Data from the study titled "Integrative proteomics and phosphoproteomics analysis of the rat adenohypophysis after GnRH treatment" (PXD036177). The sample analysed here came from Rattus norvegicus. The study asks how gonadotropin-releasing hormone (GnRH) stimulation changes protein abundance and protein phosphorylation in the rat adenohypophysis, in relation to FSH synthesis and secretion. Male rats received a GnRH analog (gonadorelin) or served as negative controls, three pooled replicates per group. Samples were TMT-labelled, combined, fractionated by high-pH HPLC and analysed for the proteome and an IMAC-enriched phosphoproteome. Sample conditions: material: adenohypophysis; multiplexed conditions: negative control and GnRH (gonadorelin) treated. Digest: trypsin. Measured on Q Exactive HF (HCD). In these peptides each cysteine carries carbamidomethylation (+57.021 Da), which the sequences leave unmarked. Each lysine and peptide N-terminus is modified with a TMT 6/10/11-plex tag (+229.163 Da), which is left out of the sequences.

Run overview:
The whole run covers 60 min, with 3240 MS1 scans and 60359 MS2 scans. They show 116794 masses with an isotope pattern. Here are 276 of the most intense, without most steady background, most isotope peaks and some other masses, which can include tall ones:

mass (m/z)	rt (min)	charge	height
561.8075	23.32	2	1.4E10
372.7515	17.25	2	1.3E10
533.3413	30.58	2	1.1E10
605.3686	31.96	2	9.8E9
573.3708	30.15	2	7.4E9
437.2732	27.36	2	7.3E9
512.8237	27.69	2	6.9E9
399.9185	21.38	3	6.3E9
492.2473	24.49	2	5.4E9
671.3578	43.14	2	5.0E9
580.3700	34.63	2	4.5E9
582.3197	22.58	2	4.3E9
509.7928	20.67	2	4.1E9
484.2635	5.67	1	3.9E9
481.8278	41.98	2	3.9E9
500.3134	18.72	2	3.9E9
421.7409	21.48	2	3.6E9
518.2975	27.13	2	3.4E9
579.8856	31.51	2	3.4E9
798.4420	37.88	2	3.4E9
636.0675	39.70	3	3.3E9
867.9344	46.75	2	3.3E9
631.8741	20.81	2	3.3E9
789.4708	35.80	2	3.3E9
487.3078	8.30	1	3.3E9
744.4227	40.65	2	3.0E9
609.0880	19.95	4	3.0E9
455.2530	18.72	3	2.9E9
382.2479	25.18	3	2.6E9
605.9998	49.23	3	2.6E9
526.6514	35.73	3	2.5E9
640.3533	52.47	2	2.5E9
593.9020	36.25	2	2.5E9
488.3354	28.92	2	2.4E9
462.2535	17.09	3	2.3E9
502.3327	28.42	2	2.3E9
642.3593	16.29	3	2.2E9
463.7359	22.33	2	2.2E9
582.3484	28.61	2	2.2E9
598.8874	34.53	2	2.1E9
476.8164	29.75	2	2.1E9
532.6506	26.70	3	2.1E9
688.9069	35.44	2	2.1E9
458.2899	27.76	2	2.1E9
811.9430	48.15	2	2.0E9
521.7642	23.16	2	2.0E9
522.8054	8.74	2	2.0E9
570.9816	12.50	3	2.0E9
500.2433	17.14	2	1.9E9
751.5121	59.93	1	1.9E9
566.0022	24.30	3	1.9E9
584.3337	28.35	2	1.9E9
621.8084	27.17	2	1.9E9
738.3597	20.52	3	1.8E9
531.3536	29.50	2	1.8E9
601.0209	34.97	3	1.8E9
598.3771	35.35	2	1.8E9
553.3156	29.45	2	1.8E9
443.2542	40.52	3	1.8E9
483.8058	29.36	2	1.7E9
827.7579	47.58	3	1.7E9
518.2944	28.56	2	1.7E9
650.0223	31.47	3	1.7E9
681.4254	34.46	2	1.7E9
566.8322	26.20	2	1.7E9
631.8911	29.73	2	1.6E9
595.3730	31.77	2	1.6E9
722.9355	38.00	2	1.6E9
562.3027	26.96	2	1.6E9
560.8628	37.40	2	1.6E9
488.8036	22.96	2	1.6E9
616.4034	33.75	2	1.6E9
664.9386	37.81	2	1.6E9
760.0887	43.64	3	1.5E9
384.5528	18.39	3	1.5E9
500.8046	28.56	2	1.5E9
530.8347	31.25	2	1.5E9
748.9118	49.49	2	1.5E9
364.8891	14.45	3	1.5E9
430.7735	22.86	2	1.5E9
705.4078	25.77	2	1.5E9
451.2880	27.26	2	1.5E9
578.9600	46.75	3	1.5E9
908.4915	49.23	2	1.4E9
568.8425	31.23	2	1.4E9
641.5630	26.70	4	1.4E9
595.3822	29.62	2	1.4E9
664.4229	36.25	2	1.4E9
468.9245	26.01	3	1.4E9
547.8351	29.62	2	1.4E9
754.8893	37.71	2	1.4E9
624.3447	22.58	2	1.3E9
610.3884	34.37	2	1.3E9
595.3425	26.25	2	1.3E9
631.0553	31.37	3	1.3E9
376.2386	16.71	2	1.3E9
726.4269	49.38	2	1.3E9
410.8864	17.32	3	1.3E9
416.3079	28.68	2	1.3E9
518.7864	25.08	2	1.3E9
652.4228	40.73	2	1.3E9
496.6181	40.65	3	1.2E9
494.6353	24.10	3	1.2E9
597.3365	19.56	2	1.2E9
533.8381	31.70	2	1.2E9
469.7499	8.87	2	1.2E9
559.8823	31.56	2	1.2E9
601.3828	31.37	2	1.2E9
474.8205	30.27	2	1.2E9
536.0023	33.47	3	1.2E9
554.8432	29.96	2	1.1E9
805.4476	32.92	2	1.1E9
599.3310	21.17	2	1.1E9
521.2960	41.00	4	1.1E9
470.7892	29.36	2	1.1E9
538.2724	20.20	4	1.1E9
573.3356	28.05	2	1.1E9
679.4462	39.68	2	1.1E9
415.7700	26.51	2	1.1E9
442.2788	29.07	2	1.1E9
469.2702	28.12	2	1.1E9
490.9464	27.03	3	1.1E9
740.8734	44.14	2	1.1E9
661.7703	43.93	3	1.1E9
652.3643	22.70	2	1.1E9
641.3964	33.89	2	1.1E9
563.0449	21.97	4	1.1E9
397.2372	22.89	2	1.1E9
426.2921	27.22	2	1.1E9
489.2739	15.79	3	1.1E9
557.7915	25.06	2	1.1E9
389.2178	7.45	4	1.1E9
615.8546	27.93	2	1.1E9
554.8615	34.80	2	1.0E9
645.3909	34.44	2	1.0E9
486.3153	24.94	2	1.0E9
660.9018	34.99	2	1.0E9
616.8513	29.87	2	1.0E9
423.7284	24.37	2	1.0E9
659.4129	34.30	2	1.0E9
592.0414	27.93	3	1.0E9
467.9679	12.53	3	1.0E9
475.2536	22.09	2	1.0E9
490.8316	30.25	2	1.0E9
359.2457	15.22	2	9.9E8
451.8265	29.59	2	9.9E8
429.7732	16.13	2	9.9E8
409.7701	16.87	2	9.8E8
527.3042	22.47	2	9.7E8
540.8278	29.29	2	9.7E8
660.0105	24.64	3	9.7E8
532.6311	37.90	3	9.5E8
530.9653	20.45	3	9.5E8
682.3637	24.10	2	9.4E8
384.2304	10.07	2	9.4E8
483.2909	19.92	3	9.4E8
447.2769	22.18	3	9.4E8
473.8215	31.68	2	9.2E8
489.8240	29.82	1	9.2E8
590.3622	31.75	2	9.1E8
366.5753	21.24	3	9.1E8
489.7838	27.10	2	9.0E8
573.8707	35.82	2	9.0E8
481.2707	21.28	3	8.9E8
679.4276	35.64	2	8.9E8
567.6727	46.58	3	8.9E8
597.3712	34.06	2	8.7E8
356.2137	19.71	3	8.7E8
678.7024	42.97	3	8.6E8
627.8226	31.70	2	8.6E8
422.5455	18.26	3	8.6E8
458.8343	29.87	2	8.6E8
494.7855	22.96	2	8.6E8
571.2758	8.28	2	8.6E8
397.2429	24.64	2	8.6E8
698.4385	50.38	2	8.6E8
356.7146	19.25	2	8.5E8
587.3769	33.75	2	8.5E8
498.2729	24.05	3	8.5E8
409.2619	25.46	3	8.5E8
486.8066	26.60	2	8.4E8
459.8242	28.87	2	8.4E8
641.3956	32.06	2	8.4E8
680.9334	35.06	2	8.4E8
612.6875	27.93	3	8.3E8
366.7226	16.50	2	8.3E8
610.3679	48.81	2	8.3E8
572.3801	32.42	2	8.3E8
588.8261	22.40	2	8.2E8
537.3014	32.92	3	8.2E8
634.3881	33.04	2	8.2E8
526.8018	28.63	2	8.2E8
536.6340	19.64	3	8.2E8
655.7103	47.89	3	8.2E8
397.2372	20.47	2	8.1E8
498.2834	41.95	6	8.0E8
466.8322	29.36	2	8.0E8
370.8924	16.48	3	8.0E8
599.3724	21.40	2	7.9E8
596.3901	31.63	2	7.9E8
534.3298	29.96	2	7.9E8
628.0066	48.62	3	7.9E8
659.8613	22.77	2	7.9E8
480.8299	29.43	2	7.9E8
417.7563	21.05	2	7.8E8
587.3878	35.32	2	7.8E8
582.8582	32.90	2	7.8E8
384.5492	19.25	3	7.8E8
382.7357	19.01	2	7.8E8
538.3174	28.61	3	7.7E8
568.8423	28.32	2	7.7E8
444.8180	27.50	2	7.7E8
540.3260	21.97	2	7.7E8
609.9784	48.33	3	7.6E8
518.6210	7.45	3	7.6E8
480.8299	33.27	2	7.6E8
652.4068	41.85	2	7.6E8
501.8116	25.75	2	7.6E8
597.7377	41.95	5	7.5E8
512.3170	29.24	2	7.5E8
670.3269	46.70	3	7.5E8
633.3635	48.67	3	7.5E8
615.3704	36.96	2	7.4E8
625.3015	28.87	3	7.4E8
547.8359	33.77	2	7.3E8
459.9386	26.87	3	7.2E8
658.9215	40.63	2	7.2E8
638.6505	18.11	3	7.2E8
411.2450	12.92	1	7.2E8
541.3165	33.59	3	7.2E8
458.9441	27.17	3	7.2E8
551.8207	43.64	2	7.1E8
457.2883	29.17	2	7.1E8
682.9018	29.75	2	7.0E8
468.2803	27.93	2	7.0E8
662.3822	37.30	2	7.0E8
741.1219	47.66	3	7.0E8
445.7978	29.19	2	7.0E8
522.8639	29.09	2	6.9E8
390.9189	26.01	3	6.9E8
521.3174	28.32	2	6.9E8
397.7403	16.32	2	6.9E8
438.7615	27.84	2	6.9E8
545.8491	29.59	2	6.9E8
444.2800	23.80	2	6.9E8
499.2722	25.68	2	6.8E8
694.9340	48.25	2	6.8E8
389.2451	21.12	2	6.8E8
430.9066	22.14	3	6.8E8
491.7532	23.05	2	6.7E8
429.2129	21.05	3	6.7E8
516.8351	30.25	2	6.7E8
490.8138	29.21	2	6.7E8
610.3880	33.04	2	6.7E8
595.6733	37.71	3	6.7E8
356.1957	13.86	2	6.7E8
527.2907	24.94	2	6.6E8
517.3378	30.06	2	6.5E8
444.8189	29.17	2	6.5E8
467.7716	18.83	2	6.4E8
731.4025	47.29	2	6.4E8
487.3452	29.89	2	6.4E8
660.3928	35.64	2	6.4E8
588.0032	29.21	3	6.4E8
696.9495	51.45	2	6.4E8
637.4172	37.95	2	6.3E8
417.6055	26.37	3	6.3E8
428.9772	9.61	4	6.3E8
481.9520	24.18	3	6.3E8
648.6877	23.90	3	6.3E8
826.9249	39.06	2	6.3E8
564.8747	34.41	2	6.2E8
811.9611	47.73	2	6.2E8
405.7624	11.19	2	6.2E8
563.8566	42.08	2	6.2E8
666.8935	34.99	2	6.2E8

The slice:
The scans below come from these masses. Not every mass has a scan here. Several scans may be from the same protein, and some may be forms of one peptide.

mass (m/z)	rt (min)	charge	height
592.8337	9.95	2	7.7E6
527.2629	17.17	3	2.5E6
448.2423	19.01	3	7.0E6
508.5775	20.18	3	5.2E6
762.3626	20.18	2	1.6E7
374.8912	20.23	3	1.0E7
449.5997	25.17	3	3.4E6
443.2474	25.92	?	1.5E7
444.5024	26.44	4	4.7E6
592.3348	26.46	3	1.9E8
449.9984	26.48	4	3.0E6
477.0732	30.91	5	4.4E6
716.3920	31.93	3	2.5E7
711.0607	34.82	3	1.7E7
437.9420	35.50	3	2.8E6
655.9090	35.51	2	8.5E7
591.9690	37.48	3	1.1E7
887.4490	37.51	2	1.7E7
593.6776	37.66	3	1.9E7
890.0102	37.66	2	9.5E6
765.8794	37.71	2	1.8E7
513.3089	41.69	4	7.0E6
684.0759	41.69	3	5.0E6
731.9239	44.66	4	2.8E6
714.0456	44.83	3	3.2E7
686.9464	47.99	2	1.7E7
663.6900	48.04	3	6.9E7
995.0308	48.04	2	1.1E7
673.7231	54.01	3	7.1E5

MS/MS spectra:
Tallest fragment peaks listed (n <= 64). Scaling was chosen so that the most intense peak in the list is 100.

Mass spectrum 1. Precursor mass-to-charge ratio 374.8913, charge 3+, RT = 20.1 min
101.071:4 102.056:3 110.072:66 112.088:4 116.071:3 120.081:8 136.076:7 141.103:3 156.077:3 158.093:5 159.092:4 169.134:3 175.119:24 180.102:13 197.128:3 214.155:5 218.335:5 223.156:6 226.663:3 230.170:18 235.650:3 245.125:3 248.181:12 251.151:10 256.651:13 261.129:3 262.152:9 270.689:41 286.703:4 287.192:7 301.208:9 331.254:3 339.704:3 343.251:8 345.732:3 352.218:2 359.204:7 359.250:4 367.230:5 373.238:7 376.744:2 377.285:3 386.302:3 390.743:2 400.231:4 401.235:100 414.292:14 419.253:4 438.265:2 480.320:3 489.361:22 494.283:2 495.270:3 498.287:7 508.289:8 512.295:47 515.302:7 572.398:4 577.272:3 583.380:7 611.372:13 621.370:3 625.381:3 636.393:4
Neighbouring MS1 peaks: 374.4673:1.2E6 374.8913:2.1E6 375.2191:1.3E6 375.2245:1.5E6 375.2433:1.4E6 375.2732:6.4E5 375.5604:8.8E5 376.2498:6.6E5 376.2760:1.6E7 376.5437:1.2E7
Best match: GNPLHLSR - 99%
Peak labels: 401.235 (b2), 110.072 (imm H), 512.295 (y4), 175.119 (y1), 230.170 (intact tag), 256.651 (y4^2), 611.372 (b4), 251.151 (LH internal), 262.152 (y2), 498.287 (b3), 583.380 (a4), 373.238 (a2), 287.192 (b1), 223.156 (LH-28 internal), 158.093 (y1-17), 112.088 (imm R-17), 495.270 (y4-17), 245.125 (y2-17), 625.381 (y5), 494.283 (y4-18)

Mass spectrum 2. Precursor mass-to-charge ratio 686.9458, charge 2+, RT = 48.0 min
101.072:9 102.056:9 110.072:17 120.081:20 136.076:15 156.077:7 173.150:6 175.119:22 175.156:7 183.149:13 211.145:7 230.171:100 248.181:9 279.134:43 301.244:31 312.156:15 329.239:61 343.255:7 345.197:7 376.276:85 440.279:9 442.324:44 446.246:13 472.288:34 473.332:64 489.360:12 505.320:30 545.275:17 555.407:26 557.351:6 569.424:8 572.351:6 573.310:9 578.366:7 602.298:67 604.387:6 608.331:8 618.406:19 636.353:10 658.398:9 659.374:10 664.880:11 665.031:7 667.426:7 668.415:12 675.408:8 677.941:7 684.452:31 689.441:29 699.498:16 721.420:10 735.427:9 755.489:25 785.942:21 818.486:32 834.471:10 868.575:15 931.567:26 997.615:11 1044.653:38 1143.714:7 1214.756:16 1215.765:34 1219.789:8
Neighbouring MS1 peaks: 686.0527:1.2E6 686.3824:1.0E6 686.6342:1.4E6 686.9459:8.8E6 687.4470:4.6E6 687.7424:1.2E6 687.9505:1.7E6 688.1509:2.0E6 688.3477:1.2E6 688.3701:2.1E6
Best match: VLLEAIEK - 99%
Peak labels: 230.171 (intact tag), 376.276 (y1), 329.239 (b1), 442.324 (b2), 1044.653 (y7), 818.486 (y5), 301.244 (a1), 684.452 (b4), 505.320 (y2), 689.441 (y4), 555.407 (b3), 931.567 (y6), 755.489 (b5), 618.406 (y3), 868.575 (b6), 997.615 (b7), 102.056 (imm E), 677.941 (prec-18^2)

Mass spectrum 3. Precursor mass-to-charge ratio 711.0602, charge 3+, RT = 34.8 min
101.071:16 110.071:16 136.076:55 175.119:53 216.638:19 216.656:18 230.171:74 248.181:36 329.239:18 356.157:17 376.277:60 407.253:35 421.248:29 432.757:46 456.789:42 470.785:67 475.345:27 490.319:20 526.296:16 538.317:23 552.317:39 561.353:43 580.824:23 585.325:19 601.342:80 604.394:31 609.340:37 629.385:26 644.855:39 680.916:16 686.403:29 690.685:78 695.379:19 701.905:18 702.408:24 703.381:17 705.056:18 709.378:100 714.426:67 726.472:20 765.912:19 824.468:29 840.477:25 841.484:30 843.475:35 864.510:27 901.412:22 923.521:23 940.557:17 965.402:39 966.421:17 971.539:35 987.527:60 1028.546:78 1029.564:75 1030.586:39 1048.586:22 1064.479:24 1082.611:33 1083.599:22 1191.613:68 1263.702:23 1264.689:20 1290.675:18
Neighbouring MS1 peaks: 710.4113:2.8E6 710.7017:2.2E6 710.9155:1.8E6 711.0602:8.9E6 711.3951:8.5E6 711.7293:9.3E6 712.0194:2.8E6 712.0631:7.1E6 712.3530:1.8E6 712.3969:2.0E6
Best match: VRPCVVYGGAEIGQQIR - 99%
Peak labels: 709.378 (b11^2), 601.342 (y5), 1028.546 (y10), 230.171 (intact tag), 1191.613 (y11), 714.426 (y6), 470.785 (b6^2), 136.076 (imm Y), 175.119 (y1), 644.855 (b10^2), 552.317 (b7^2), 609.340 (b9^2), 843.475 (y7), 971.539 (y9), 841.484 (b5), 824.468 (b5-17), 421.248 (b5^2), 923.521 (b6-17), 580.824 (b8^2), 765.912 (b12^2), 695.379 (y13^2), 705.056 (prec-18^3), 1290.675 (y12), 329.239 (b1), 940.557 (b6), 101.071 (imm Q)

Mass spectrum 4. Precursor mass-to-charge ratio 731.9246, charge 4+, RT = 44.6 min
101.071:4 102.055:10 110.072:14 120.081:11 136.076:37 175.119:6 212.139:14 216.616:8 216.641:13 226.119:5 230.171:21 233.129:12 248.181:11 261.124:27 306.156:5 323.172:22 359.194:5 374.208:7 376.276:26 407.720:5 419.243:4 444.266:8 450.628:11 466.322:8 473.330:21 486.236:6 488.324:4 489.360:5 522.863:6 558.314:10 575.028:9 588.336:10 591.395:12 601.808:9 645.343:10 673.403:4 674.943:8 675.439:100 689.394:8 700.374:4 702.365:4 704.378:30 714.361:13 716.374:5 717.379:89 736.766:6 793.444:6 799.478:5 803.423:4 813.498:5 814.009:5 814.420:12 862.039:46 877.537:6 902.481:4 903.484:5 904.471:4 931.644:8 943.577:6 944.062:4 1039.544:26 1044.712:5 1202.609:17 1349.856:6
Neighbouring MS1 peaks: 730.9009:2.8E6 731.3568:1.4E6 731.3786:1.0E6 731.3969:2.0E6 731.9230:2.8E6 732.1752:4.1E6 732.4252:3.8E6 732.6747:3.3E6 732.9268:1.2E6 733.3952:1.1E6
Best match: PNFEPPQYPYIPAHITKPK - 99%
Peak labels: 675.439 (y8^2), 717.379 (b4), 862.039 (y11^2), 136.076 (imm Y), 261.124 (YP internal), 376.276 (y1), 1039.544 (b7), 323.172 (PPQ internal), 230.171 (intact tag), 473.330 (y2), 1202.609 (b8), 110.072 (imm H), 591.395 (y6^2), 233.129 (YP-28 internal), 120.081 (imm F), 450.628 (y8^3), 588.336 (b3), 102.055 (imm E), 575.028 (y11^3), 931.644 (y4), 466.322 (y4^2), 374.208 (PYI internal), 522.863 (y5^2), 736.766 (y15^3), 486.236 (PPQY internal), 943.577 (y12^2), 1044.712 (y5), 226.119 (PQ internal), 306.156 (PAH internal), 101.071 (imm Q), 419.243 (IPAH internal), 488.324 (y9^3)

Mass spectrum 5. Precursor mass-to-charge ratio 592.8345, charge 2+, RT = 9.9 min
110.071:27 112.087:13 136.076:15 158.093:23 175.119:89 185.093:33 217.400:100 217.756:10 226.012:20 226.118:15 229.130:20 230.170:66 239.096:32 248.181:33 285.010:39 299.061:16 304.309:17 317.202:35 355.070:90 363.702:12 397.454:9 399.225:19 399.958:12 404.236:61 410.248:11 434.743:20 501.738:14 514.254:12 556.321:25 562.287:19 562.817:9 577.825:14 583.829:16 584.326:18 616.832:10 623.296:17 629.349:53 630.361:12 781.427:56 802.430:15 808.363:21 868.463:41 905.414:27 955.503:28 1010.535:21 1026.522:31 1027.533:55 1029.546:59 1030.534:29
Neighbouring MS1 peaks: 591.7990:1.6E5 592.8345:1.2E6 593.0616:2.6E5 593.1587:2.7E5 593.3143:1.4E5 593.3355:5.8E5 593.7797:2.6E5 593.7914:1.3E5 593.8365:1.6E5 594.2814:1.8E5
Best match: SSPQPAAAAR - 70%
Peak labels: 175.119 (y1), 230.170 (intact tag), 404.236 (b2), 781.427 (y8), 629.349 (b4), 868.463 (b7), 317.202 (b1), 556.321 (y6), 158.093 (y1-17), 1010.535 (b9), 434.743 (y9^2), 229.130 (y2-17), 584.326 (prec-17^2), 583.829 (prec-18^2), 112.087 (imm R-17)

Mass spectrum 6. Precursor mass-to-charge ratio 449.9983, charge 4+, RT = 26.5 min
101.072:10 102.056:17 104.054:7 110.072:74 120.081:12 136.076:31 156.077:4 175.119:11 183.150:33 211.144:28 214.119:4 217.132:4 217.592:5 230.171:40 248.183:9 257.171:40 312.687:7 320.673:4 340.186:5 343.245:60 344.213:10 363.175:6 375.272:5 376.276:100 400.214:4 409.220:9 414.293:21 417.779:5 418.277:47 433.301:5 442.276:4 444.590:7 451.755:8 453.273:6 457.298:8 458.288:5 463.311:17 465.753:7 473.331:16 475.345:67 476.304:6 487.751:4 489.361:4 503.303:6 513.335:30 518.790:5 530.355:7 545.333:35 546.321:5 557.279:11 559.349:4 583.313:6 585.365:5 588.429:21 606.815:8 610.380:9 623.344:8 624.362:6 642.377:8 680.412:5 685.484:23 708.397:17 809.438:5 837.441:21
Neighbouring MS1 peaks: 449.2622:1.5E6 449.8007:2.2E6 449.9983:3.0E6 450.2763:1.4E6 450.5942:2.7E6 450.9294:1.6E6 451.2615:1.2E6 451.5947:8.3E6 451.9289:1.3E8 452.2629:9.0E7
Best match: NIQVSHQEFSK with a sodium ion in place of a proton (+21.982 Da); the site is not settled - 90%
Peak labels: 376.276 (y1), 110.072 (imm H), 230.171 (intact tag), 463.311 (y2), 120.081 (imm F), 557.279 (y7^2), 101.072 (imm Q), 344.213 (b1), 610.380 (y3), 606.815 (y8^2), 457.298 (b2), 518.790 (b7^2)

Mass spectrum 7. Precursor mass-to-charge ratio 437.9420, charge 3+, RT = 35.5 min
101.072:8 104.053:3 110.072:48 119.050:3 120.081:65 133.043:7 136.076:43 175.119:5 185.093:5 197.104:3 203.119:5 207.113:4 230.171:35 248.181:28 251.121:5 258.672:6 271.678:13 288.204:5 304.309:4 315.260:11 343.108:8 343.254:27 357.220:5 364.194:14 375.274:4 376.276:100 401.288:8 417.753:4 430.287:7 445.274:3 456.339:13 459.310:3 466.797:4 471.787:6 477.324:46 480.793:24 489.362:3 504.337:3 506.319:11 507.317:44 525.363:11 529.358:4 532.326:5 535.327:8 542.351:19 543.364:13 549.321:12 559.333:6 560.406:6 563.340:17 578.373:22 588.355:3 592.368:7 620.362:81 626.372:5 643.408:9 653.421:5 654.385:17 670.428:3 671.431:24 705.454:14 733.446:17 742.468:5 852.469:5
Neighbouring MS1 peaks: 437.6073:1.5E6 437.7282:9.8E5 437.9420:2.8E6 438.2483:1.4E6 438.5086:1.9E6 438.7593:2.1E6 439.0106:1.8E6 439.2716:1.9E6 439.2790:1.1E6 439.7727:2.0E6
Best match: IYGGLTTK picked at isotope +1 - 99%
Peak labels: 376.276 (y1), 620.362 (b4), 477.324 (y2), 136.076 (imm Y), 230.171 (intact tag), 343.254 (b1), 578.373 (y3), 563.340 (b3), 733.446 (b5), 705.454 (a5), 315.260 (a1), 506.319 (b2), 592.368 (a4), 459.310 (y2-18)

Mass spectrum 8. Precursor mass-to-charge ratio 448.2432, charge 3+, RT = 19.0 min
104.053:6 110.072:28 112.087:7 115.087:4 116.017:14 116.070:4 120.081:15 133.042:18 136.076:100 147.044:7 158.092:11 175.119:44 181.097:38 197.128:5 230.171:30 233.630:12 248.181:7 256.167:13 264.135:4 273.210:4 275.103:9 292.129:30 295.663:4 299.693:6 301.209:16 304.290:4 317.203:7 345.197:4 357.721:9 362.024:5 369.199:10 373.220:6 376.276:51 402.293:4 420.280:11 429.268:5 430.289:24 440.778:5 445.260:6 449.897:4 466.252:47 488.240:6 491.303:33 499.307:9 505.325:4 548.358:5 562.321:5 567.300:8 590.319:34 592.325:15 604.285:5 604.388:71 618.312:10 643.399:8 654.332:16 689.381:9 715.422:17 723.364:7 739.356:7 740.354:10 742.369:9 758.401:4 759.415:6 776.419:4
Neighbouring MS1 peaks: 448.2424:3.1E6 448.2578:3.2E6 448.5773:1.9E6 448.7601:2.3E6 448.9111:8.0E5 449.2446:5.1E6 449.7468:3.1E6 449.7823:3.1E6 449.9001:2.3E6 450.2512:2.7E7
Best match: SLCVSTPGHR - 99%
Peak labels: 466.252 (y4), 175.119 (y1), 590.319 (b3), 230.171 (intact tag), 110.072 (imm H), 430.289 (b2), 133.042 (imm C(cam)), 654.332 (y6), 233.630 (y4^2), 158.092 (y1-17), 369.199 (y3), 689.381 (b4), 567.300 (y5), 317.203 (b1), 112.087 (imm R-17), 562.321 (a3), 758.401 (b5-18), 776.419 (b5), 402.293 (a2)

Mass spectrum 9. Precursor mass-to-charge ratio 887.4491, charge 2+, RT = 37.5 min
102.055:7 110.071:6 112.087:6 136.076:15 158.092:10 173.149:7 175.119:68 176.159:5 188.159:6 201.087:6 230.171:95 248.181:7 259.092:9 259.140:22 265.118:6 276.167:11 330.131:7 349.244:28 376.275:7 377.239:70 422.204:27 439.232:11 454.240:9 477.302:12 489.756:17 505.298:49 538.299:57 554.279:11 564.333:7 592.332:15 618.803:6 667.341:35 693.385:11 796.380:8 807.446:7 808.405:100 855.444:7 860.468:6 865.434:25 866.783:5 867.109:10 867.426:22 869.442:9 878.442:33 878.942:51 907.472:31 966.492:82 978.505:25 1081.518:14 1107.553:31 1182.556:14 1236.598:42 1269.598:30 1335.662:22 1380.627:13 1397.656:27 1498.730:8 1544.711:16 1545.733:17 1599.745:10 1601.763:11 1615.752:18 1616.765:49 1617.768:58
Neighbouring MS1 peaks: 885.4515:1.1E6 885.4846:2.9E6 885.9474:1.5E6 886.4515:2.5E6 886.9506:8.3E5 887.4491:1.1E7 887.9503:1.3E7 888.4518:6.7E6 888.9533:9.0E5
Best match: FQSTDVAEEVYTR - 99%
Peak labels: 808.405 (b5), 230.171 (intact tag), 966.492 (y8), 377.239 (b1), 175.119 (y1), 538.299 (y4), 878.942 (prec-17^2), 505.298 (b2), 1236.598 (b9), 667.341 (y5), 878.442 (prec-18^2), 1107.553 (b8), 907.472 (b6), 1269.598 (y11), 349.244 (a1), 1397.656 (y12), 422.204 (y3-17), 978.505 (b7), 867.426 (y7), 1335.662 (b10), 259.140 (y2-17), 592.332 (b3), 136.076 (imm Y), 1081.518 (y9), 1182.556 (y10), 1380.627 (y12-17), 477.302 (a2), 439.232 (y3), 276.167 (y2), 693.385 (b4), 158.092 (y1-17), 259.092 (EE internal), 1498.730 (b11), 796.380 (y6), 102.055 (imm E), 564.333 (a3), 330.131 (AEE internal), 201.087 (AE internal), 112.087 (imm R-17), 265.118 (YT internal)

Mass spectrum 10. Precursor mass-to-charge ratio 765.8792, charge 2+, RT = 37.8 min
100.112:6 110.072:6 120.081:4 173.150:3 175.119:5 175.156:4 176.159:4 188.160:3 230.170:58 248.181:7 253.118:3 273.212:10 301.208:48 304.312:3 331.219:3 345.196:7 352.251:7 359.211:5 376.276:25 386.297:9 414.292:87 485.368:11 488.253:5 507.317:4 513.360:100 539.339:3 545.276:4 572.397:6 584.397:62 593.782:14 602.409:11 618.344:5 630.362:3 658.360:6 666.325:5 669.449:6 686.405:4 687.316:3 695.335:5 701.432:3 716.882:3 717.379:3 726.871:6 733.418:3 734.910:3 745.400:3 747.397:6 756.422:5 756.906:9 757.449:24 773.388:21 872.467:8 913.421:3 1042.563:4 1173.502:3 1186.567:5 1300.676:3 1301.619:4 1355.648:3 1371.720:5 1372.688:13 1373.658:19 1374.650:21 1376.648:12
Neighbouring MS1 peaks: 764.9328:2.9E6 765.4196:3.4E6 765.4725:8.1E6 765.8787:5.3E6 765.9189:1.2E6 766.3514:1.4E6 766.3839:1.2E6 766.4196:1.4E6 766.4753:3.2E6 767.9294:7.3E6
Best match: unknown

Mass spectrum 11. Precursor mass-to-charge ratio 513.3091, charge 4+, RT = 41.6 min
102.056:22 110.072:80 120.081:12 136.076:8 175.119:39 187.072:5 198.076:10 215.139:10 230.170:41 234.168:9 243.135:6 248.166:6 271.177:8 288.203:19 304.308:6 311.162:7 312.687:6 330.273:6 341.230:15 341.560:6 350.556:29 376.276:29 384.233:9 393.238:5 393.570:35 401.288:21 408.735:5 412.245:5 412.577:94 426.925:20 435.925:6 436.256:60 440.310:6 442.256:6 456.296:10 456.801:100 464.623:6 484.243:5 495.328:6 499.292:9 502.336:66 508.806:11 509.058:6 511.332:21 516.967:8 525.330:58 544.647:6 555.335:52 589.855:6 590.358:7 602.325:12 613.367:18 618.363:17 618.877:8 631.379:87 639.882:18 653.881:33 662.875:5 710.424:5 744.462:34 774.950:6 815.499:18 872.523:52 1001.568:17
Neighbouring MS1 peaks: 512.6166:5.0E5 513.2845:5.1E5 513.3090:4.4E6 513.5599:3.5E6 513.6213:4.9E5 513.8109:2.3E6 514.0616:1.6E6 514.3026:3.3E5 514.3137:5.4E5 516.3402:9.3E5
Best match: PLDKHEGALETLLR - 99%
Peak labels: 456.801 (b4^2), 412.577 (b7^3), 631.379 (y5), 110.072 (imm H), 502.336 (y4), 436.256 (b8^3), 525.330 (b5^2), 555.335 (b3), 872.523 (y8), 230.170 (intact tag), 175.119 (y1), 393.570 (b6^3), 744.462 (y6), 653.881 (b8^2), 350.556 (b5^3), 102.056 (imm E), 401.288 (y3), 288.203 (y2), 815.499 (y7), 613.367 (y5-18), 1001.568 (y9), 618.363 (b7^2), 508.806 (prec-18^4), 215.139 (TL internal), 516.967 (b10^3), 271.177 (y2-17), 590.358 (b6^2 13C), 509.058 (prec-18^4 13C), 495.328 (KH internal), 774.950 (b10^2), 243.135 (LE internal), 440.310 (b2), 589.855 (b6^2), 710.424 (b9^2), 187.072 (EG internal)

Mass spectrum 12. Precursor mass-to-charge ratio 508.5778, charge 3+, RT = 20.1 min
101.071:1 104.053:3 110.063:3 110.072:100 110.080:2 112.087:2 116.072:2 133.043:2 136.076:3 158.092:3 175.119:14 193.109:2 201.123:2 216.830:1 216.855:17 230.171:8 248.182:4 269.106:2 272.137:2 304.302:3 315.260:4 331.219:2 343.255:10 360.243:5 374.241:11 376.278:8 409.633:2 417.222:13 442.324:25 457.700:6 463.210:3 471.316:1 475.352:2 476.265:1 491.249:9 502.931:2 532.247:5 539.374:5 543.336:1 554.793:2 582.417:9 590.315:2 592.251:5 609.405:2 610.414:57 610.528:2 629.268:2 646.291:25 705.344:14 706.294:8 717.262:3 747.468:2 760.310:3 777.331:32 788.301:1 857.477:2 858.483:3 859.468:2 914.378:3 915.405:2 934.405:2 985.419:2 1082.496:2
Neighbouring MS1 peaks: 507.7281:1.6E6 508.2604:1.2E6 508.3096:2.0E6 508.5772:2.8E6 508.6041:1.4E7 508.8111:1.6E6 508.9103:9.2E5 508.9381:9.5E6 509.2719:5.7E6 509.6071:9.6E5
Best match: TCVDINECQR - 90%
Peak labels: 705.344 (b4), 175.119 (y1), 491.249 (b2), 706.294 (y5), 230.171 (intact tag), 592.251 (y4), 463.210 (y3), 158.092 (y1-17), 112.087 (imm R-17), 590.315 (b3), 133.043 (imm C(cam)), 934.405 (y7), 331.219 (b1), 101.071 (imm Q)
Probable co-eluting peptide: IVPAHMNDQNR, 3+, precursor 508.60. Ions: 417.222 (y3), 442.324 (b2), 532.247 (y4), 539.374 (b3), 610.414 (b4), 646.291 (y5), 747.468 (b5), 777.331 (y6)

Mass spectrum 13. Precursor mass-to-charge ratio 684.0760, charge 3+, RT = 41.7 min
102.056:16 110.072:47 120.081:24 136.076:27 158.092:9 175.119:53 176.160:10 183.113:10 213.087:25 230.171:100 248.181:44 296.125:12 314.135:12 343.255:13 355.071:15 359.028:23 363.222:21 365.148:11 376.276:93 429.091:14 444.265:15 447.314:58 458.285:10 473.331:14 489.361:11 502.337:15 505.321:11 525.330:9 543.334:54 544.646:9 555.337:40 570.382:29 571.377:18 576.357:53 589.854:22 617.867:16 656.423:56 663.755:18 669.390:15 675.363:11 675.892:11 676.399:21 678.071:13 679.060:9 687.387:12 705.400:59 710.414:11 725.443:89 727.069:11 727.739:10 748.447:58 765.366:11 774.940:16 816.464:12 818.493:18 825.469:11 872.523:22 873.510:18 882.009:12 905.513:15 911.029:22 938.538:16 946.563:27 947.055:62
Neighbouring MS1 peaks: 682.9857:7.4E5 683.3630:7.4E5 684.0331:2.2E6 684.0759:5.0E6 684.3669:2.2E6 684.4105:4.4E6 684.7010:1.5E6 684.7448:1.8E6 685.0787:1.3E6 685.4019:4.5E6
Same neutral mass as scan 11, at another charge and at about the same time. Shared peaks include that scan's b3, b5^2, b6^2, b9^2, b10^2, y1, y4 and y8.
Best match: PLDKHEGALETLLR - 99%
Peak labels: 230.171 (intact tag), 748.447 (y11^2), 175.119 (y1), 110.072 (imm H), 555.337 (b3), 589.854 (b6^2), 872.523 (y8), 873.510 (b12-17^2), 774.940 (b10^2), 102.056 (imm E), 502.337 (y4), 678.071 (prec-18^3), 882.009 (b12^2), 816.464 (b11-18^2), 710.414 (b9^2), 825.469 (b11^2), 525.330 (b5^2), 158.092 (y1-17)

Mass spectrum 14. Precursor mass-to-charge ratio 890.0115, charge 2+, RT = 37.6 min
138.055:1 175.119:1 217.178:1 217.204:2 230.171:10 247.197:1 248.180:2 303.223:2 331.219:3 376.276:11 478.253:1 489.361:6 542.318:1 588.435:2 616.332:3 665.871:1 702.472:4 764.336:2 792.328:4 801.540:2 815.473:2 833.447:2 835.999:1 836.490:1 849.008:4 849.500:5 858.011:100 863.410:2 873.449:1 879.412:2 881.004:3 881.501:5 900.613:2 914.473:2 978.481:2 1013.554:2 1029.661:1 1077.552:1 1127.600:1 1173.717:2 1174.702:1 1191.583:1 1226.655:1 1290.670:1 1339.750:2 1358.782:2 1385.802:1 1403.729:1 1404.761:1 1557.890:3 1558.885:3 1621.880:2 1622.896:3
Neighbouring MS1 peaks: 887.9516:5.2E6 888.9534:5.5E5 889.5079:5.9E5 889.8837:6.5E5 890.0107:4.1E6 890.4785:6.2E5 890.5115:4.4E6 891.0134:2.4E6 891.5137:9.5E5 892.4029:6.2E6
Best match: TM[Oxidation]QGSEVVNVLK - 99%
Peak labels: 858.011 (prec-64^2), 376.276 (y1), 230.171 (intact tag), 489.361 (y2), 881.501 (prec-17^2), 702.472 (y4), 331.219 (b1), 881.004 (prec-18^2), 801.540 (y5), 588.435 (y3), 900.613 (y6), 879.412 (b6), 978.481 (b7), 303.223 (a1), 1173.717 (y9), 1013.554 (b8-64), 1339.750 (b11-64), 1226.655 (b10-64), 1403.729 (b11), 1290.670 (b10), 1077.552 (b8), 542.318 (b3-64), 1191.583 (b9), 478.253 (b2), 1029.661 (y7), 1127.600 (b9-64)

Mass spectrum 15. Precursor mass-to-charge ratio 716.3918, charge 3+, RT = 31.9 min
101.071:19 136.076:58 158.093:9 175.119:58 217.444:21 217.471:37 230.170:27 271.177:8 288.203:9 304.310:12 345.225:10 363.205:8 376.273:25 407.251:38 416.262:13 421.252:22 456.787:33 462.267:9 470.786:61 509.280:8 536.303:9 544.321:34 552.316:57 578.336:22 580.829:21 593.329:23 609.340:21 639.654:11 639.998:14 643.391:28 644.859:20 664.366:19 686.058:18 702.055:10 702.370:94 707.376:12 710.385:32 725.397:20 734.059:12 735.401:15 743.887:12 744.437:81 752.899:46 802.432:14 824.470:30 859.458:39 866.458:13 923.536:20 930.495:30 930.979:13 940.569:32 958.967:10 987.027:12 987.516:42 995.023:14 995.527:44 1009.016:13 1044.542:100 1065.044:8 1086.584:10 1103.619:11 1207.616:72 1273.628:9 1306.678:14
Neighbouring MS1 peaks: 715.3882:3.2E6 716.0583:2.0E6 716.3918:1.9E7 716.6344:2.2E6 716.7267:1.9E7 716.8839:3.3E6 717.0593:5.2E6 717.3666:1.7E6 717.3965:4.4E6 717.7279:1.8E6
Best match: VRPCVVYGGADTVQQIR - 99%
Peak labels: 1044.542 (y10), 702.370 (b11^2), 744.437 (y6), 1207.616 (y11), 470.786 (b6^2), 175.119 (y1), 136.076 (imm Y), 552.316 (b7^2), 752.899 (b12^2), 987.516 (y9), 859.458 (y7), 544.321 (y4), 710.385 (prec-18^3), 940.569 (b6), 930.495 (y8), 824.470 (b5-17), 643.391 (y5), 230.170 (intact tag), 421.252 (b5^2), 609.340 (b9^2), 580.829 (b8^2), 725.397 (b4-17), 644.859 (b10^2), 923.536 (b6-17), 101.071 (imm Q), 1306.678 (y12), 802.432 (b13^2), 416.262 (y3), 866.458 (b14^2), 987.027 (b16^2), 743.887 (b12-18^2), 1103.619 (b7), 1086.584 (b7-17), 462.267 (b6-17^2), 288.203 (y2), 158.093 (y1-17), 271.177 (y2-17), 363.205 (b4-17^2)

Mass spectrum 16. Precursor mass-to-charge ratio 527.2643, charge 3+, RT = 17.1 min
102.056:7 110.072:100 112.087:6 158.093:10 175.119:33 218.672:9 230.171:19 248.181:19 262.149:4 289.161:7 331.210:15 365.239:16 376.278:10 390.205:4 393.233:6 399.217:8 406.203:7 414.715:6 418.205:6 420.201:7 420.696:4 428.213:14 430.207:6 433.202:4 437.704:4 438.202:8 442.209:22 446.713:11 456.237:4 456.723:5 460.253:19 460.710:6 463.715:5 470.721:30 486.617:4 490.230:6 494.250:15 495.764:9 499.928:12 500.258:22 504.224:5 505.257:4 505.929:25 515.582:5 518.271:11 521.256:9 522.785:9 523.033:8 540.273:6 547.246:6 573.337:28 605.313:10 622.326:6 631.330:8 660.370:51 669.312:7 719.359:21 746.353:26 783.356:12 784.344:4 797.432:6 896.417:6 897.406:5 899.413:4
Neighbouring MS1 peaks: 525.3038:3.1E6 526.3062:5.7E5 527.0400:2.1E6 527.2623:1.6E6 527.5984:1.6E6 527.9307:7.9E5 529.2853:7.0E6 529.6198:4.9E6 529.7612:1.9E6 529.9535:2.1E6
Best match: YM[Oxidation]ENHSIEGVR - 99%
Peak labels: 110.072 (imm H), 660.370 (y6), 175.119 (y1), 573.337 (y5), 505.929 (prec-64^3), 719.359 (b4-64), 230.171 (intact tag), 460.253 (y4), 365.239 (a1), 331.210 (y3), 783.356 (b4), 158.093 (y1-17), 605.313 (b3-64), 521.256 (prec-18^3), 399.217 (y7^2), 669.312 (b3), 102.056 (imm E), 460.710 (b5^2), 393.233 (b1), 112.087 (imm R-17), 797.432 (y7), 540.273 (b2), 504.224 (b6^2), 456.237 (y8^2)

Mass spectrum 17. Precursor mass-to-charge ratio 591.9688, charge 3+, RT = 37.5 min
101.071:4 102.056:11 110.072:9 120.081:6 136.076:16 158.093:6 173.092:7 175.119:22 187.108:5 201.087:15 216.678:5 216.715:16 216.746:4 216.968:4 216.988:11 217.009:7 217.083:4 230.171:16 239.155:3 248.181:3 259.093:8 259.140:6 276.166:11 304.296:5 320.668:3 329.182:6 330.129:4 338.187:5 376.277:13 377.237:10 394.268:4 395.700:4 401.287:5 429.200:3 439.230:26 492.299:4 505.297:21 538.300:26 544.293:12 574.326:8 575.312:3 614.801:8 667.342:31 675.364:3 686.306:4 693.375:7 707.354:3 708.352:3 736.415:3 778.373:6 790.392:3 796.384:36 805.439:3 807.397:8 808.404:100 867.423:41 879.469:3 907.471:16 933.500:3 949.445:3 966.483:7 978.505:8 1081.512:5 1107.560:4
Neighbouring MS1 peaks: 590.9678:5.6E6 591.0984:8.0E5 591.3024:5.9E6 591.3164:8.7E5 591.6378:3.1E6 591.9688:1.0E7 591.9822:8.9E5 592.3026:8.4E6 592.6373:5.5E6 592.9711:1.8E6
The same neutral mass as scan 9, at another charge and at about the same time. The peaks in common include that scan's y2, y3, y4, y5, y6, y7, y8 and y9.
Best match: FQSTDVAEEVYTR - 99%
Peak labels: 808.404 (b5), 867.423 (y7), 796.384 (y6), 667.342 (y5), 538.300 (y4), 439.230 (y3), 175.119 (y1), 505.297 (b2), 907.471 (b6), 136.076 (imm Y), 230.171 (intact tag), 201.087 (AE internal), 102.056 (imm E), 276.166 (y2), 377.237 (b1), 574.326 (b3-18), 978.505 (b7), 259.093 (EE internal), 966.483 (y8), 173.092 (AE-28 internal), 693.375 (b4), 259.140 (y2-17), 158.093 (y1-17), 778.373 (y6-18), 120.081 (imm F), 1081.512 (y9), 217.083 (TD internal), 101.071 (imm Q), 330.129 (AEE internal), 1107.560 (b8), 675.364 (b4-18), 790.392 (b5-18), 575.312 (b3-17), 429.200 (VAEE internal)

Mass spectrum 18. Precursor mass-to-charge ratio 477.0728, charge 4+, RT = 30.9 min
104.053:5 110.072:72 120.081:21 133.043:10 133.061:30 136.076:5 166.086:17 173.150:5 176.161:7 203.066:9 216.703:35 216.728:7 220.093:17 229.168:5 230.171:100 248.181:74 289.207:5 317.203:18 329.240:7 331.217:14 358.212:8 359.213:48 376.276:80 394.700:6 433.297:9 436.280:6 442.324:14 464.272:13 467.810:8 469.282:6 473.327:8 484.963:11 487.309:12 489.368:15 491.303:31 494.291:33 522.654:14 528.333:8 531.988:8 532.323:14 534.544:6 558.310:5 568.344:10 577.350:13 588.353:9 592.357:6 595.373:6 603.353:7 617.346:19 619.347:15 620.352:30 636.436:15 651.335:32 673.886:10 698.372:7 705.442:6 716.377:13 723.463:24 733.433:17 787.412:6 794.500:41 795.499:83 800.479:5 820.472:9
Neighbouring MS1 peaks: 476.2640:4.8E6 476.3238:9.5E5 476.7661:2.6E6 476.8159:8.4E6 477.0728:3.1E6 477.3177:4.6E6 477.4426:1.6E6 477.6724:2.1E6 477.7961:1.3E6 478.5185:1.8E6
Best match: unknown

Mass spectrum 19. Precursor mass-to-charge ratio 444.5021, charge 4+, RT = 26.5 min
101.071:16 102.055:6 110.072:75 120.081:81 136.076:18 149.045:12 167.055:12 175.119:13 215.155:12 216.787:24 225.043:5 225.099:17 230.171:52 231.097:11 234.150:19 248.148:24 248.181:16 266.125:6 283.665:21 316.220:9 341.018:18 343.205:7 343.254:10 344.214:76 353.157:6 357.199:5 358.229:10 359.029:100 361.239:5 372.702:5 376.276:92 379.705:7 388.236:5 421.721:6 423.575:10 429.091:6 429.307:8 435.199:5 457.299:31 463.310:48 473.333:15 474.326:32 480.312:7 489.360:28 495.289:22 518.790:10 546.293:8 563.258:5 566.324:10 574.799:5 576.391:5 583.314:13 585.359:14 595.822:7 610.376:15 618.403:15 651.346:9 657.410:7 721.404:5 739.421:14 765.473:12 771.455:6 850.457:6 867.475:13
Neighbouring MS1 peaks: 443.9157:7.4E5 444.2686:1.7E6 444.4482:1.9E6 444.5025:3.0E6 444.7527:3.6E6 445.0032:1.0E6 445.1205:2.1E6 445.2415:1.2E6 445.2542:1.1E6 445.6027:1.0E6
Against scan 6, the neutral mass is about 21.98 Da lighter. Recurring here: that scan's b1, b2, b7^2, y1, y2 and y3. Moved by the same mass, divided by the ion's charge: that scan's y7^2 to 546.293, y8^2 to 595.822.
Best match: NIQVSHQEFSK - 99%
Peak labels: 376.276 (y1), 120.081 (imm F), 344.214 (b1), 110.072 (imm H), 230.171 (intact tag), 463.310 (y2), 457.299 (b2), 225.099 (SH internal), 101.071 (imm Q), 610.376 (y3), 585.359 (b3), 739.421 (y4), 867.475 (y5), 583.314 (b8^2), 518.790 (b7^2), 651.346 (y9-17^2), 316.220 (a1), 546.293 (y7^2), 429.307 (a2), 595.822 (y8^2), 102.055 (imm E), 353.157 (SHQ internal), 266.125 (HQ internal), 850.457 (y5-17), 771.455 (b5), 721.404 (y4-18), 574.799 (b8-17^2)

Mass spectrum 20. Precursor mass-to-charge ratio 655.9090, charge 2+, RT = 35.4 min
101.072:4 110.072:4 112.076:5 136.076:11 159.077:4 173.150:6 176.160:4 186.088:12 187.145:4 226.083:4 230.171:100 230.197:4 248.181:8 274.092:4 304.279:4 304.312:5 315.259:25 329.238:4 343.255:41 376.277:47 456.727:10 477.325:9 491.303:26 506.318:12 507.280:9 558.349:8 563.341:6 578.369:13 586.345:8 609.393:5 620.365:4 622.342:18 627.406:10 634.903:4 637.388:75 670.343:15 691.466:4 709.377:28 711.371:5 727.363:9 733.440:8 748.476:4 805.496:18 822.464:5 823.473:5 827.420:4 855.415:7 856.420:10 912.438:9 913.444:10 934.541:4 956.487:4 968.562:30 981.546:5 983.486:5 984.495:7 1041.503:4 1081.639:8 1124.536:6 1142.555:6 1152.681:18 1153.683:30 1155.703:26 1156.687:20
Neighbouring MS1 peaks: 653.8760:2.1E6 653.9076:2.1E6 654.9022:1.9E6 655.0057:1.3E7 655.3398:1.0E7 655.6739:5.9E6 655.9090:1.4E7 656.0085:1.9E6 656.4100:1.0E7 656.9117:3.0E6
Best match: IYGGLTTK - 99%
Peak labels: 230.171 (intact tag), 376.277 (y1), 343.255 (b1), 968.562 (y7), 315.259 (a1), 805.496 (y6), 578.369 (y3), 506.318 (b2), 136.076 (imm Y), 477.325 (y2), 733.440 (b5), 563.341 (b3), 691.466 (y4), 620.365 (b4), 748.476 (y5)
Probable co-eluting peptide: GYGYGQGAGTLSMDK, 3+, precursor 655.01. Ions: 491.303 (y2), 507.280 (b3), 622.342 (y3), 670.343 (b4), 709.377 (y4), 727.363 (b5), 822.464 (y5), 855.415 (b6), 912.438 (b7), 983.486 (b8)

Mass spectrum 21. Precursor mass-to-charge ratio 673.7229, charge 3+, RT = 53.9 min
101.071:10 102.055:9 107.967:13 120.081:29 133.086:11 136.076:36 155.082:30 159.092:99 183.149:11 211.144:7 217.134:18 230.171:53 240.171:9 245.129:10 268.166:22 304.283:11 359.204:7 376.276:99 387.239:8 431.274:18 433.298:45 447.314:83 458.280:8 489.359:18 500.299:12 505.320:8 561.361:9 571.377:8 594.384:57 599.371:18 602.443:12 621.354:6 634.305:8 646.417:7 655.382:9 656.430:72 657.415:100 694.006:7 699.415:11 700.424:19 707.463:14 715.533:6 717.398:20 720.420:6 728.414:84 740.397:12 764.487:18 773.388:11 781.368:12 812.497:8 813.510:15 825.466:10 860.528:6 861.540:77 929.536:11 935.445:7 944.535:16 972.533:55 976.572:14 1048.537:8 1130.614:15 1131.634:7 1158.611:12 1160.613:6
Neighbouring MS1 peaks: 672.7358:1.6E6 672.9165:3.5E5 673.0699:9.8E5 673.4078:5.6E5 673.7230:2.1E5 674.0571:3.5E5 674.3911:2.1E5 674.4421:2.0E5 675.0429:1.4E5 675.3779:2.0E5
Best match: GVNVEPFWPGLFAK - 99%
Peak labels: 376.276 (y1), 159.092 (imm W), 728.414 (b5), 447.314 (y2), 861.540 (y6), 594.384 (y3), 972.533 (b7), 230.171 (intact tag), 155.082 (PG internal), 120.081 (imm F), 268.166 (PGL internal), 700.424 (a5), 599.371 (b4), 431.274 (y6^2), 764.487 (y5), 217.134 (PF-28 internal), 944.535 (a7), 1130.614 (a8), 707.463 (y4), 500.299 (b3), 1158.611 (b8), 825.466 (b6), 245.129 (PF internal), 102.055 (imm E), 571.377 (a4)

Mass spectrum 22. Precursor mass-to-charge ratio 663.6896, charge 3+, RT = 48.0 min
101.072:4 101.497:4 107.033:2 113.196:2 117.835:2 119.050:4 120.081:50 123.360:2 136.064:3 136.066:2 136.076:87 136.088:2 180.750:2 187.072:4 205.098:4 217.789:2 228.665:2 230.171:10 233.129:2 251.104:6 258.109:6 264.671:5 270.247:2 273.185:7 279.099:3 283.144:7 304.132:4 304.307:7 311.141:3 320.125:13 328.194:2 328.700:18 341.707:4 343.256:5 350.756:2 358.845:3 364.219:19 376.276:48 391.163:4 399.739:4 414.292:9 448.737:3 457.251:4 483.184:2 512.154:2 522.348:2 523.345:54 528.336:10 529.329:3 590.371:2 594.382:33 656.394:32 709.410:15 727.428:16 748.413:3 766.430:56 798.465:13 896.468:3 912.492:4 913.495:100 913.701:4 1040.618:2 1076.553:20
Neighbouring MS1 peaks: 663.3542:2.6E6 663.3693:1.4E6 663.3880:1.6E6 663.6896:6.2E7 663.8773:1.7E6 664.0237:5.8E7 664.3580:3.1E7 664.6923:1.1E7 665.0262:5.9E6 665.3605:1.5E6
Best match: LANQAADYFGDAFK - 99%
Peak labels: 913.495 (b7), 136.076 (imm Y), 766.430 (y5), 523.345 (y2), 120.081 (imm F), 376.276 (y1), 594.382 (y3), 656.394 (b4), 1076.553 (b8), 727.428 (b5), 709.410 (y4), 798.465 (b6), 320.125 (FGD internal), 230.171 (intact tag), 528.336 (b3), 414.292 (b2), 283.144 (YF-28 internal), 258.109 (AAD internal), 251.104 (DY-28 internal), 343.256 (b1), 205.098 (FG internal), 457.251 (y6^2), 187.072 (AD internal), 391.163 (FGDA internal), 101.072 (imm Q), 896.468 (b7-17), 279.099 (DY internal), 448.737 (y6-17^2), 311.141 (YF internal), 748.413 (y5-18)

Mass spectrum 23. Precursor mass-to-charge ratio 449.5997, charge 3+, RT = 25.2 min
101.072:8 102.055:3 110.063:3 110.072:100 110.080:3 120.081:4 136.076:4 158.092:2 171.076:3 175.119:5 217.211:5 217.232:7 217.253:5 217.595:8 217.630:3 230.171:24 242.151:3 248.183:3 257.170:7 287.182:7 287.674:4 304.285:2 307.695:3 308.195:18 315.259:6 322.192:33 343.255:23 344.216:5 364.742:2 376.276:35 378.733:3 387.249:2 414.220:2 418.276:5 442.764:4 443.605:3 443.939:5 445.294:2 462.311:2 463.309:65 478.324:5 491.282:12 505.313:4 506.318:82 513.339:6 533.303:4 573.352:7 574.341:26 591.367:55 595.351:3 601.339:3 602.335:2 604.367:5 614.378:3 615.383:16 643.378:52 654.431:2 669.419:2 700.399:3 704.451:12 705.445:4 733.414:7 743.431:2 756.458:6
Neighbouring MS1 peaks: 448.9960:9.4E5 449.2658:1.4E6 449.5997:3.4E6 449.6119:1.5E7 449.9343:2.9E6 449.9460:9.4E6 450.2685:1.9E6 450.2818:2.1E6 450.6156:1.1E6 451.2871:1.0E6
Best match: NFIETHK - 99%
Peak labels: 110.072 (imm H), 376.276 (y1), 230.171 (intact tag), 491.282 (b2), 257.170 (y2^2), 733.414 (b4), 513.339 (y2), 604.367 (b3), 344.216 (b1), 120.081 (imm F), 307.695 (y3^2), 614.378 (y3), 102.055 (imm E), 743.431 (y4)
Probable co-eluting peptide: IYHLQSK, 3+, precursor 449.61. Ions: 463.309 (y2), 506.318 (b2), 591.367 (y3), 643.378 (b3), 704.451 (y4), 756.458 (b4)

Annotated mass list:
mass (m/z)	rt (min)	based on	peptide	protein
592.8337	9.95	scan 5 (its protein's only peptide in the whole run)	SSPQPAAAAR (uncertain)	Fbxl17l1, if the peptide is right (rests on one peptide)
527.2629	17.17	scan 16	YM[Oxidation]ENHSIEGVR	Prpf39
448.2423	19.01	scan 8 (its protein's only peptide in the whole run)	SLCVSTPGHR	Pigk (rests on one peptide)
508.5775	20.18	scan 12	TCVDINECQR	Fbln1
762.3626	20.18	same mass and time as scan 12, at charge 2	TCVDINECQR	Fbln1
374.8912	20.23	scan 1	GNPLHLSR	Ubr1
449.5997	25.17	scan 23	NFIETHK	Ubr1
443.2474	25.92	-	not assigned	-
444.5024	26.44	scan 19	NIQVSHQEFSK	Pdcd6ip
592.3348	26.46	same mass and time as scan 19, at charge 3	NIQVSHQEFSK	Pdcd6ip
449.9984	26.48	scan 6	NIQVSHQEFSK with a sodium ion in place of a proton (+21.982 Da) (unlocalised)	Pdcd6ip
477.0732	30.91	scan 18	not assigned	-
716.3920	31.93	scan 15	VRPCVVYGGADTVQQIR	Ddx3y
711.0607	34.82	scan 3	VRPCVVYGGAEIGQQIR	a variant or close relative of Ddx3y
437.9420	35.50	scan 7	IYGGLTTK picked at isotope +1	Pdcd6ip
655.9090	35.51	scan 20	IYGGLTTK	Pdcd6ip
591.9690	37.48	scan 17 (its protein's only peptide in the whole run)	FQSTDVAEEVYTR	Gda (rests on one peptide)
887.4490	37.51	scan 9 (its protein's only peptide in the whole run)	FQSTDVAEEVYTR	Gda (rests on one peptide)
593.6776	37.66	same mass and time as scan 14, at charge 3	TM[Oxidation]QGSEVVNVLK	Pdcd6ip
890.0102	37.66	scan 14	TM[Oxidation]QGSEVVNVLK	Pdcd6ip
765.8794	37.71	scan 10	not assigned	-
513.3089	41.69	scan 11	PLDKHEGALETLLR	Pdcd6ip
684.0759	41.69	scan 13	PLDKHEGALETLLR	Pdcd6ip
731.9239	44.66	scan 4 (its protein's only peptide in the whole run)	PNFEPPQYPYIPAHITKPK	Nudt21 (rests on one peptide)
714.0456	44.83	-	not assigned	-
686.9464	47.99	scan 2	VLLEAIEK	Prpf39
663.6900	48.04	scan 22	LANQAADYFGDAFK	Pdcd6ip
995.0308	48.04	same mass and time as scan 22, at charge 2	LANQAADYFGDAFK	Pdcd6ip
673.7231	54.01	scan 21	GVNVEPFWPGLFAK	Rplp1

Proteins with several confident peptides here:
- Scans 1 and 23: 2 peptides of E3 ubiquitin-protein ligase (Ubr1, D5MTG9). These scans cover residues 1046-1052 and 1713-1720 of its 1757 residues.
- Scans 2 and 16: 2 peptides of Pre-mRNA-processing factor 39 (Prpf39, D4A5S9). These scans cover residues 393-403 and 512-519 of its 664 residues.
- Scans 3 and 15: 2 peptides of RNA helicase (Ddx3y, A0A8I6A7A4) or of its close relatives.
- Scans 6, 7, 11, 13, 14, 19, 20 and 22: 5 peptides of Programmed cell death 6-interacting protein (Pdcd6ip, Q9QZA2). These scans cover residues 57-70, 216-229, 547-558, 612-619 and 633-643 of its 873 residues.